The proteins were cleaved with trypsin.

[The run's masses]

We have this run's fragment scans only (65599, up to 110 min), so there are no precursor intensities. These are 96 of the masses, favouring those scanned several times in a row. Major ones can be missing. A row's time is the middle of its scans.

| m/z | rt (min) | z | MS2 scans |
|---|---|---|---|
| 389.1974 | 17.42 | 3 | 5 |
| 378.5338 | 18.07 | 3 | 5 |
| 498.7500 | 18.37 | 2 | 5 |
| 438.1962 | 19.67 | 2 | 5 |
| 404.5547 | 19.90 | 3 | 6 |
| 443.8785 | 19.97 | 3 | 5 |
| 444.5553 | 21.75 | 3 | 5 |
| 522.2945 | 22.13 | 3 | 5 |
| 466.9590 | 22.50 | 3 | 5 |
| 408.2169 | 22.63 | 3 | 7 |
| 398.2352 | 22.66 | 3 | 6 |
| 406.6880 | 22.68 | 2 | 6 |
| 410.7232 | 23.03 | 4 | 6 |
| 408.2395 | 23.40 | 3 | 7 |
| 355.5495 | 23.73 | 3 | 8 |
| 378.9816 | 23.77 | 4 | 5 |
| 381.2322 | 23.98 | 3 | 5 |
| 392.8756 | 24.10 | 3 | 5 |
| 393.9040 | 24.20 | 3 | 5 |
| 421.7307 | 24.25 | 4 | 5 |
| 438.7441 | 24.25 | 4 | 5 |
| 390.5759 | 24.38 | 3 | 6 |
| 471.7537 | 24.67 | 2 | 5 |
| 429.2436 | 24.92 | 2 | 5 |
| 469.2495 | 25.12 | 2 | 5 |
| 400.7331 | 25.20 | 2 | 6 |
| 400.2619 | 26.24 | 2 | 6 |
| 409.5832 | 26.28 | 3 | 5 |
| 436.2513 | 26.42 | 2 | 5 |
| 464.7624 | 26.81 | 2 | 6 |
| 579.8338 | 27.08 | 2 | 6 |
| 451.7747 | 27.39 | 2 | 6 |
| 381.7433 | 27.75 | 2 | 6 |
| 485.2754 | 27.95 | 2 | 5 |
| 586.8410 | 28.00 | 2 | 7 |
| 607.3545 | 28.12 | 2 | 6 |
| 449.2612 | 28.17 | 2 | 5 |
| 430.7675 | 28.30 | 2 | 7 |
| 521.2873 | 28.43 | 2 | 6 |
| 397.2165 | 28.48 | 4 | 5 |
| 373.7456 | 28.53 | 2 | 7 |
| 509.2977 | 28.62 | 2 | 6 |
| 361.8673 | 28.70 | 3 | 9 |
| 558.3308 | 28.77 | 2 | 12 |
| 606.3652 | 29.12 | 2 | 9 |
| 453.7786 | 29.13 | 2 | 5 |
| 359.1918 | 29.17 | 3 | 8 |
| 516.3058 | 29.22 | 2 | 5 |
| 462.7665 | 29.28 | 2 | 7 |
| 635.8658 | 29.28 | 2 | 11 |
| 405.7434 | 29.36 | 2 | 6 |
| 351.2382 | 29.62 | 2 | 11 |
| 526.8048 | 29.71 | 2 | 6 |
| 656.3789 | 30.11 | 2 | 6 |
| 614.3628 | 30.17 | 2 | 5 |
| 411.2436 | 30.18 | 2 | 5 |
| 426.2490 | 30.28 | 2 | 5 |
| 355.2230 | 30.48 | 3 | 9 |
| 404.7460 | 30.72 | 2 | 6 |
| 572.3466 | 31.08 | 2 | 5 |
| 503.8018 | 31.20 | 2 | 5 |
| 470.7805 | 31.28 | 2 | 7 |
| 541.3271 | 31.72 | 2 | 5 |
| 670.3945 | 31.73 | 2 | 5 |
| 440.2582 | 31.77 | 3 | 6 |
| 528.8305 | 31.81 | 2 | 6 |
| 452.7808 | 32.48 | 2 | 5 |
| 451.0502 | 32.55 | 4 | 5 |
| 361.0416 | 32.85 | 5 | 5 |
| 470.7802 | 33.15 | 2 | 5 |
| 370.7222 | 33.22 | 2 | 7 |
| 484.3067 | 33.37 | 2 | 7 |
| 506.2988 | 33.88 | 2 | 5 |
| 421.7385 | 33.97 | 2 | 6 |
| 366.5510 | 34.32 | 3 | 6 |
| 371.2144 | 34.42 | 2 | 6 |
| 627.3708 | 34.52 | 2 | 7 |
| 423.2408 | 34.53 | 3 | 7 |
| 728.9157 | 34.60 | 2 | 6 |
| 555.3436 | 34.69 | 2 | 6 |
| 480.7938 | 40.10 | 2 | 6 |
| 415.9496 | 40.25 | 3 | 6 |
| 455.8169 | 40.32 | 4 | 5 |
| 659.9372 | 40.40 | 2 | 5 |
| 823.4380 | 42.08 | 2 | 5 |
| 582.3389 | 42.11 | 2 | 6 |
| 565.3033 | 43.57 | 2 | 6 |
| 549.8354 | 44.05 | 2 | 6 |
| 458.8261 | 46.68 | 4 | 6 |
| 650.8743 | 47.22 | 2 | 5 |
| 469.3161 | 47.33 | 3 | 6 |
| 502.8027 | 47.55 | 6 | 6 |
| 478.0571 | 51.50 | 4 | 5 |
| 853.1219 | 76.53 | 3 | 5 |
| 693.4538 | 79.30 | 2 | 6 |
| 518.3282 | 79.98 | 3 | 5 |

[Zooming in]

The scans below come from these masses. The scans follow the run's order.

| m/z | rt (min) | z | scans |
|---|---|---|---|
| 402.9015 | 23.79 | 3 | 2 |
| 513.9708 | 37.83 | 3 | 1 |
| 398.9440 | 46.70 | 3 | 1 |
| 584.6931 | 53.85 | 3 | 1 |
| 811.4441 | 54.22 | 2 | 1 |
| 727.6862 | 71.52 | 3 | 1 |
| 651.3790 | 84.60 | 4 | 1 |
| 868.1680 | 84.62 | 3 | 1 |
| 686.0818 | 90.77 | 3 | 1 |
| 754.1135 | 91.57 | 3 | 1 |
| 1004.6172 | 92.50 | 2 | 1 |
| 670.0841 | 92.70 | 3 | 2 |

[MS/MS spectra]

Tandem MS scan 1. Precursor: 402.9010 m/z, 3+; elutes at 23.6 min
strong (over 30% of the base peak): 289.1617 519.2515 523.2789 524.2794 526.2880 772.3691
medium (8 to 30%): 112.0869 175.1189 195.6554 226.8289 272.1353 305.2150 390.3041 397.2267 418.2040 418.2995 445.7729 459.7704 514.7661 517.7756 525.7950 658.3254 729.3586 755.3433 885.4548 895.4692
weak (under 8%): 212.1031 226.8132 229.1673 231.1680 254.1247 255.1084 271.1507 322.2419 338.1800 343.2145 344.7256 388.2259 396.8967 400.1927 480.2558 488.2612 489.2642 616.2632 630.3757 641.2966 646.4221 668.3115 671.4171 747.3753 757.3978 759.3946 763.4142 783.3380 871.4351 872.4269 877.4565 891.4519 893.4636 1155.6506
Possible identities: {"[TMTpro]-INRTENR": 0.98}
Annotation: 289.1617 -> y2, 772.3691 -> y6-17, 519.2515 -> y4, 175.1189 -> y1, 418.2995 -> b1, 459.7704 -> b5^2, 272.1353 -> y2-17, 418.2040 -> y3, 112.0869 -> R-17 immonium, 305.2150 -> whole tag, 397.2267 -> precursor-17^3, 658.3254 -> y5-17, 390.3041 -> a1, 338.1800 -> y5^2, 344.7256 -> b3^2, 396.8967 -> precursor-18^3, 400.1927 -> y3-18, 271.1507 -> y2-18, 671.4171 -> b3-17

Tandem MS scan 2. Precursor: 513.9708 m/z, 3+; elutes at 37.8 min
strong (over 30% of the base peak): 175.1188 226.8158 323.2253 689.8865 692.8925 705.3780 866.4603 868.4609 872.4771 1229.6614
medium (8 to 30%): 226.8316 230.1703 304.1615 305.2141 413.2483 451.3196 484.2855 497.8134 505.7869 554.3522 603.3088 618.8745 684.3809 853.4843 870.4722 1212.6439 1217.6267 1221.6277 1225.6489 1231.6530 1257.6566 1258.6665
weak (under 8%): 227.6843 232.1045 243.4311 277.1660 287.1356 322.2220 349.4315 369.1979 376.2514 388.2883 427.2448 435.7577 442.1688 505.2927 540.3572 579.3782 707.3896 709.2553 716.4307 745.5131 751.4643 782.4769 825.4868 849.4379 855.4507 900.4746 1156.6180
Possible identities: {"[TMTpro]-AK[TMTpro]EGLEER": 0.90}
Annotation: 175.1188 -> y1, 304.1615 -> y2, 603.3088 -> y5, 618.8745 -> b6^2, 305.2141 -> whole tag, 497.8134 -> b4^2, 554.3522 -> b5^2, 287.1356 -> y2-17, 376.2514 -> b1

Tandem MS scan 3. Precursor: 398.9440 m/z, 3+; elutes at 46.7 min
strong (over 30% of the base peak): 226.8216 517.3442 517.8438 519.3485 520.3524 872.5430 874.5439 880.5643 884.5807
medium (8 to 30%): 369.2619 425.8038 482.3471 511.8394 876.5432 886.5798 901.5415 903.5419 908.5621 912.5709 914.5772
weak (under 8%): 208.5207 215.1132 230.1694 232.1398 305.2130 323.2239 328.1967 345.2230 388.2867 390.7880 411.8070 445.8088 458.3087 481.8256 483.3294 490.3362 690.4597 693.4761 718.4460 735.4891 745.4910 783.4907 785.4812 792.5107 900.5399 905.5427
Possible identities: not identified

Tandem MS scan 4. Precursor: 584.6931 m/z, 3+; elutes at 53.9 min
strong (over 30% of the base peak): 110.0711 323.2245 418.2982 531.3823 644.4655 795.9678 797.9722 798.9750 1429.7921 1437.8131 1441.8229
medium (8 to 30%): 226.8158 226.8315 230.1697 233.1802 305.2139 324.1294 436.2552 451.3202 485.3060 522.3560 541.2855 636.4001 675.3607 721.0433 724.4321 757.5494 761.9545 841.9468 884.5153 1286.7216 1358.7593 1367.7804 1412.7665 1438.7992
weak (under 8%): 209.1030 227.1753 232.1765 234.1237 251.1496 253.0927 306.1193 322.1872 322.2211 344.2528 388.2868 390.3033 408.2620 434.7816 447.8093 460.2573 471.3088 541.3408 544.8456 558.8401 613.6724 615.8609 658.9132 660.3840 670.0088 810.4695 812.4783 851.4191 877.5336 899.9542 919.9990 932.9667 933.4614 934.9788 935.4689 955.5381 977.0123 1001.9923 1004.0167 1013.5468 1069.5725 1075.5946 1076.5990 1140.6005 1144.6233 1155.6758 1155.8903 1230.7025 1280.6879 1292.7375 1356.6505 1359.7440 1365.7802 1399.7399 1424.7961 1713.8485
Possible identities: {"[TMTpro]-MK[TMTpro]TFNAK[TMTpro]": 0.90}
Annotation: 451.3202 -> y1, 305.2139 -> whole tag, 522.3560 -> y2, 636.4001 -> y3, 436.2552 -> b1, 485.3060 -> b3^2, 884.5153 -> y5, 615.8609 -> b5^2, 434.7816 -> b2^2, 658.9132 -> y6^2, 558.8401 -> b4^2, 408.2620 -> a1

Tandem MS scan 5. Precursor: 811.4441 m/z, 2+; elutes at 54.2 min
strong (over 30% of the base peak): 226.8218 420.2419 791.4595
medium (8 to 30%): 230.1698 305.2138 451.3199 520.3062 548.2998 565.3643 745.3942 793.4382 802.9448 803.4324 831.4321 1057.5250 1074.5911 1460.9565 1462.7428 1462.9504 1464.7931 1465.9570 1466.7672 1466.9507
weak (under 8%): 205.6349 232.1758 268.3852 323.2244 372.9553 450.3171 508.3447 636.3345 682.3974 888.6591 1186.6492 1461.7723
Possible identities: {"[TMTpro]-DQPWPEGGK[TMTpro]": 0.99}
Annotation: 791.4595 -> y5, 420.2419 -> b1, 548.2998 -> b2, 803.4324 -> a4, 1074.5911 -> y7, 831.4321 -> b4, 451.3199 -> y1, 565.3643 -> y3, 520.3062 -> a2, 1057.5250 -> b6, 305.2138 -> whole tag, 508.3447 -> y2

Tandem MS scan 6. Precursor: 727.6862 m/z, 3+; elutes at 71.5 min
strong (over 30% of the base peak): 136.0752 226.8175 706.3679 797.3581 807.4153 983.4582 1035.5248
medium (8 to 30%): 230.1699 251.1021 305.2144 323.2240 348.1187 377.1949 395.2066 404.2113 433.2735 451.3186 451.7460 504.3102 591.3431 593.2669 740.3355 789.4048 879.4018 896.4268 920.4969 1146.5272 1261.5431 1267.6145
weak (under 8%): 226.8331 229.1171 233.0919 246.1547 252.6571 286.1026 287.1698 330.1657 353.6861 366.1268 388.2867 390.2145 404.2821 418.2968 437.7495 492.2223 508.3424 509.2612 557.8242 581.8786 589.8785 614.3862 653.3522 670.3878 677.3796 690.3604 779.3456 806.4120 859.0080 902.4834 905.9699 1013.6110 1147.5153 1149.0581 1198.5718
Possible identities: {"[TMTpro]-QASDTIDYSVGFTDMAR": 0.99}
Annotation: 797.3581 -> y7, 807.4153 -> b5, 1035.5248 -> b7, 706.3679 -> b4, 983.4582 -> y9, 136.0752 -> Y immonium, 789.4048 -> b5-18, 377.1949 -> y3, 896.4268 -> y8, 504.3102 -> b2, 1261.5431 -> y11, 433.2735 -> b1, 591.3431 -> b3, 740.3355 -> y6, 1146.5272 -> y10, 593.2669 -> y5, 1267.6145 -> b9-18, 305.2144 -> whole tag, 348.1187 -> int. TDM, 920.4969 -> b6, 251.1021 -> int. YS, 879.4018 -> y8-17, 492.2223 -> y4, 233.0919 -> int. YS-18, 779.3456 -> y7-18, 330.1657 -> int. DTI, 366.1268 -> int. DYS, 902.4834 -> b6-18, 229.1171 -> int. ID, 246.1547 -> y2

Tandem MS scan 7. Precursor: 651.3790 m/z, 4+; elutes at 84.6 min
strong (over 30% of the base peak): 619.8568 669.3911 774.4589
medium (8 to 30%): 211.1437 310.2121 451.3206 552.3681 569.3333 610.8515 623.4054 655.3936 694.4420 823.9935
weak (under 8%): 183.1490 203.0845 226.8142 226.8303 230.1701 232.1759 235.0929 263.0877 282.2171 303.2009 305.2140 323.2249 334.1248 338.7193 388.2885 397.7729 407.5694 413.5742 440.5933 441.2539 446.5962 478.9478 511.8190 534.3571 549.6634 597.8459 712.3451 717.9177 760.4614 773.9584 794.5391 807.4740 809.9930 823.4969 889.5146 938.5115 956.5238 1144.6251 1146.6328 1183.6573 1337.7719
Possible identities: {"[TMTpro]-GK[TMTpro]PMDTVPLVMMAATK[TMTpro]": 0.99}
Annotation: 669.3911 -> b7^2, 774.4589 -> b9^2, 619.8568 -> b6^2, 552.3681 -> y2, 823.9935 -> b10^2, 451.3206 -> y1, 623.4054 -> y3, 569.3333 -> b5^2, 694.4420 -> y4, 610.8515 -> b6-18^2, 211.1437 -> int. PL, 310.2121 -> int. VPL, 717.9177 -> b8^2, 397.7729 -> b2^2, 183.1490 -> int. PL-28, 889.5146 -> b11^2, 511.8190 -> b4^2, 305.2140 -> whole tag, 1337.7719 -> b7, 956.5238 -> y6, 441.2539 -> int. PLVM, 263.0877 -> int. MM, 334.1248 -> int. MMA, 807.4740 -> y5-18, 303.2009 -> y3-18^2, 338.7193 -> y4-18^2, 235.0929 -> int. MM-28, 794.5391 -> b2, 534.3571 -> y2-18, 203.0845 -> int. MA, 938.5115 -> y6-18

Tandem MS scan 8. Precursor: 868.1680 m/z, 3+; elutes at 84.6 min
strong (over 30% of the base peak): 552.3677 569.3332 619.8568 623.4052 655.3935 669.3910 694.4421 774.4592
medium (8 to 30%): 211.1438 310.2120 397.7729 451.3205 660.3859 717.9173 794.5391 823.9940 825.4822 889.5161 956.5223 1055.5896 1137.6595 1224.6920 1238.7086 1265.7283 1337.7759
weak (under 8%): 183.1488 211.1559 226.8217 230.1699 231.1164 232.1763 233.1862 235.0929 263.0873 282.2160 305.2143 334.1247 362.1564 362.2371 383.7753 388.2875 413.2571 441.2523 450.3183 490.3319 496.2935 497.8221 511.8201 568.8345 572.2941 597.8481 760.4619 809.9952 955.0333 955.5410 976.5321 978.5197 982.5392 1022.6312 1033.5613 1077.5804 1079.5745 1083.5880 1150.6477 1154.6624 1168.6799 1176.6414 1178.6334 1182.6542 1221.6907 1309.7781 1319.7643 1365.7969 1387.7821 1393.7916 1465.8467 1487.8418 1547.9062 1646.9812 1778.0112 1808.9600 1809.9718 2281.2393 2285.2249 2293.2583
The same neutral mass as scan 7, in a different charge state and at about the same time. Recurring here: scan 7's b9^2, b10^2, b11^2, y1, y2, y3, y4 and y6.
Possible identities: {"[TMTpro]-GK[TMTpro]PMDTVPLVMMAATK[TMTpro]": 0.99}
Annotation: 669.3910 -> b7^2, 619.8568 -> b6^2, 569.3332 -> b5^2, 694.4421 -> y4, 774.4592 -> b9^2, 623.4052 -> y3, 552.3677 -> y2, 823.9940 -> b10^2, 451.3205 -> y1, 956.5223 -> y6, 825.4822 -> y5, 1265.7283 -> y9, 1337.7759 -> b7, 717.9173 -> b8^2, 660.3859 -> b7-18^2, 794.5391 -> b2, 310.2120 -> int. VPL, 211.1438 -> int. PL, 1055.5896 -> y7, 889.5161 -> b11^2, 1238.7086 -> b6, 1137.6595 -> b5, 397.7729 -> b2^2, 1221.6907 -> b6-17, 441.2523 -> int. PLVM, 183.1488 -> int. PL-28, 305.2143 -> whole tag, 1309.7781 -> a7, 572.2941 -> int. PLVMM, 1319.7643 -> b7-18, 511.8201 -> b4^2, 334.1247 -> int. MMA, 1168.6799 -> y8, 1465.8467 -> y11, 362.2371 -> b1, 1022.6312 -> b4, 1809.9718 -> y14 13C, 955.0333 -> b12^2, 263.0873 -> int. MM, 362.1564 -> int. VMM, 231.1164 -> int. VM, 1646.9812 -> b10, 1547.9062 -> b9, 235.0929 -> int. MM-28, 1808.9600 -> y14, 1778.0112 -> b11

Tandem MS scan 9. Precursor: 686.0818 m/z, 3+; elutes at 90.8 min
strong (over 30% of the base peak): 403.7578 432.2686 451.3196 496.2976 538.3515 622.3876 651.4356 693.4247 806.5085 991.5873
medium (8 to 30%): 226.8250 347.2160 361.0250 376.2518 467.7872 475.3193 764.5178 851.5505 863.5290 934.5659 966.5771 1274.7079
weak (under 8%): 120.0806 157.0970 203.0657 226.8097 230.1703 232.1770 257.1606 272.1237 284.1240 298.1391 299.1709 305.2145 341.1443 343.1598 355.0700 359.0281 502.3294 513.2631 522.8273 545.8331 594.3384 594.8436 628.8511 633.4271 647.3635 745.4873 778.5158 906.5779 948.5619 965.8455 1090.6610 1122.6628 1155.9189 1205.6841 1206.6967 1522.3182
Possible identities: {"[TMTpro]-AVFALGAGVDSILSK[TMTpro]": 0.99}
Annotation: 538.3515 -> y2, 693.4247 -> b4, 651.4356 -> y3, 451.3196 -> y1, 806.5085 -> b5, 622.3876 -> b3, 991.5873 -> b8, 863.5290 -> b6, 934.5659 -> b7, 475.3193 -> b2, 966.5771 -> y6, 851.5505 -> y5, 764.5178 -> y4, 376.2518 -> b1, 1274.7079 -> b11-18, 157.0970 -> int. GV, 272.1237 -> int. GVD, 203.0657 -> int. DS, 305.2145 -> whole tag, 343.1598 -> int. AGVD, 1090.6610 -> b9, 633.4271 -> y3-18, 778.5158 -> a5, 120.0806 -> F immonium, 906.5779 -> a7, 948.5619 -> y6-18, 1122.6628 -> y8, 1206.6967 -> b10 13C, 299.1709 -> int. LGAG, 1205.6841 -> b10

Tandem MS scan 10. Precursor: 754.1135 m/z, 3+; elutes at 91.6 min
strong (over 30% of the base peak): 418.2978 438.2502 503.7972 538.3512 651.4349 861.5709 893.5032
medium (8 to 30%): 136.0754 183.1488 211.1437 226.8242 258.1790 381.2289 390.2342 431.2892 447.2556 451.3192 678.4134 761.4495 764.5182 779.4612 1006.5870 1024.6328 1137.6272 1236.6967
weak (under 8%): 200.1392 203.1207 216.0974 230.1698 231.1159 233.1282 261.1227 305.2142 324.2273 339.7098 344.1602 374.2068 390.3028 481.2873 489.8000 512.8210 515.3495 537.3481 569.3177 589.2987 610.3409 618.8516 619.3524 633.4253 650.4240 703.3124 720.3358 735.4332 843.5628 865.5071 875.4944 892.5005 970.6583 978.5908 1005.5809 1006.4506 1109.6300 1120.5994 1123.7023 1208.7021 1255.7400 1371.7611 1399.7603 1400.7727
Possible identities: {"[TMTpro]-LPYTNIMVYPLLSK[TMTpro]": 0.99}
Annotation: 893.5032 -> b5, 861.5709 -> y5, 538.3512 -> y2, 418.2978 -> b1, 651.4349 -> y3, 678.4134 -> b3, 1006.5870 -> b6, 451.3192 -> y1, 1137.6272 -> b7, 779.4612 -> b4, 211.1437 -> int. PL, 764.5182 -> y4, 1024.6328 -> y6, 183.1488 -> int. PL-28, 431.2892 -> y5^2, 1236.6967 -> b8, 761.4495 -> b4-18, 136.0754 -> Y immonium, 261.1227 -> int. PY, 324.2273 -> int. PLL, 374.2068 -> int. YPL, 390.3028 -> a1, 216.0974 -> int. TN, 512.8210 -> y6^2, 305.2142 -> whole tag, 233.1282 -> int. PY-28, 1123.7023 -> y7, 978.5908 -> a6, 865.5071 -> a5, 843.5628 -> y5-18, 589.2987 -> int. PYTNI, 650.4240 -> a3, 1400.7727 -> b9 13C, 875.4944 -> b5-18, 515.3495 -> b2, 1399.7603 -> b9, 203.1207 -> int. MV-28, 231.1159 -> int. MV, 720.3358 -> int. PYTNIM, 633.4253 -> y3-18, 1120.5994 -> b7-17, 1371.7611 -> a9, 1109.6300 -> a7, 1208.7021 -> a8

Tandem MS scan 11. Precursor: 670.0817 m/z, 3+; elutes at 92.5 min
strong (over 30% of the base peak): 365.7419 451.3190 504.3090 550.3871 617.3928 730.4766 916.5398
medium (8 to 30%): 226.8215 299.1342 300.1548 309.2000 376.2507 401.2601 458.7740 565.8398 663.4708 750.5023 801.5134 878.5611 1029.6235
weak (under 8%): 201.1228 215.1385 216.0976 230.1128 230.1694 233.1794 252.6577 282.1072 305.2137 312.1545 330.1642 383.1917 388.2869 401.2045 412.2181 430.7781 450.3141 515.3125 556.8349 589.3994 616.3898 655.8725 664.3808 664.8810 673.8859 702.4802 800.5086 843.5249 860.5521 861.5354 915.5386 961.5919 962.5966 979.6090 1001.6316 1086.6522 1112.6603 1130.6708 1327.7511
Possible identities: {"[TMTpro]-AQIIADITQSLVK[TMTpro]": 0.99}
Annotation: 550.3871 -> y2, 451.3190 -> y1, 916.5398 -> b6, 617.3928 -> b3, 504.3090 -> b2, 730.4766 -> b4, 750.5023 -> y4, 663.4708 -> y3, 801.5134 -> b5, 1029.6235 -> b7, 300.1548 -> int. IAD, 376.2507 -> b1, 878.5611 -> y5, 305.2137 -> whole tag, 979.6090 -> y6, 589.3994 -> a3, 1130.6708 -> b8, 230.1128 -> int. TQ, 861.5354 -> y5-17, 201.1228 -> int. SL, 312.1545 -> int. DIT-18, 330.1642 -> int. DIT, 401.2045 -> int. ADIT, 215.1385 -> int. IT, 1112.6603 -> b8-18, 430.7781 -> y5-18^2, 216.0976 -> int. QS, 860.5521 -> y5-18, 1001.6316 -> a7, 1327.7511 -> b10-18, 702.4802 -> a4, 962.5966 -> y6-18 13C, 961.5919 -> y6-18

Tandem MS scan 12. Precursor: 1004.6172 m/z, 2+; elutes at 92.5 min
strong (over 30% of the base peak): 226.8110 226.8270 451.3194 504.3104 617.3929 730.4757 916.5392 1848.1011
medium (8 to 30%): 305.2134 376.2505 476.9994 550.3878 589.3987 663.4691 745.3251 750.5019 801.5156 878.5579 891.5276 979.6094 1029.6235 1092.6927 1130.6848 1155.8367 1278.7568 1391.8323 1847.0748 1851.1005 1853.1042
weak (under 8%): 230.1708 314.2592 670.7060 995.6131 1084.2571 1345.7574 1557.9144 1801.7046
Same neutral mass as scan 11, at another charge and at about the same time. The peaks in common include that scan's b6, b7, y1, y2, y3, y4, y5 and y6.
Possible identities: {"[TMTpro]-AQIIADITQSLVK[TMTpro]": 0.99}
Annotation: 916.5392 -> b6, 451.3194 -> y1, 617.3929 -> b3, 730.4757 -> b4, 504.3104 -> b2, 376.2505 -> b1, 550.3878 -> y2, 750.5019 -> y4, 801.5156 -> b5, 1029.6235 -> b7, 979.6094 -> y6, 663.4691 -> y3, 1278.7568 -> y9, 1092.6927 -> y7, 878.5579 -> y5, 1391.8323 -> y10, 305.2134 -> whole tag, 589.3987 -> a3, 1557.9144 -> b12, 1345.7574 -> b10, 995.6131 -> precursor-18^2

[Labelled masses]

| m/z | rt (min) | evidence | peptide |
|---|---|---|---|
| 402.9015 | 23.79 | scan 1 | [TMTpro]-INRTENR |
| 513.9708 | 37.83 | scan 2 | [TMTpro]-AK[TMTpro]EGLEER |
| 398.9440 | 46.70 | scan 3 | not assigned |
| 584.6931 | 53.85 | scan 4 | [TMTpro]-MK[TMTpro]TFNAK[TMTpro] |
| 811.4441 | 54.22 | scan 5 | [TMTpro]-DQPWPEGGK[TMTpro] |
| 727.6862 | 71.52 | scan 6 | [TMTpro]-QASDTIDYSVGFTDMAR |
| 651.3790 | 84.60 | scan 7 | [TMTpro]-GK[TMTpro]PMDTVPLVMMAATK[TMTpro] |
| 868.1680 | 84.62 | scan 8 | [TMTpro]-GK[TMTpro]PMDTVPLVMMAATK[TMTpro] |
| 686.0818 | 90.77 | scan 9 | [TMTpro]-AVFALGAGVDSILSK[TMTpro] |
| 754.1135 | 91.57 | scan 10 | [TMTpro]-LPYTNIMVYPLLSK[TMTpro] |
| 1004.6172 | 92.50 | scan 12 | [TMTpro]-AQIIADITQSLVK[TMTpro] |
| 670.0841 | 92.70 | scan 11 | [TMTpro]-AQIIADITQSLVK[TMTpro] |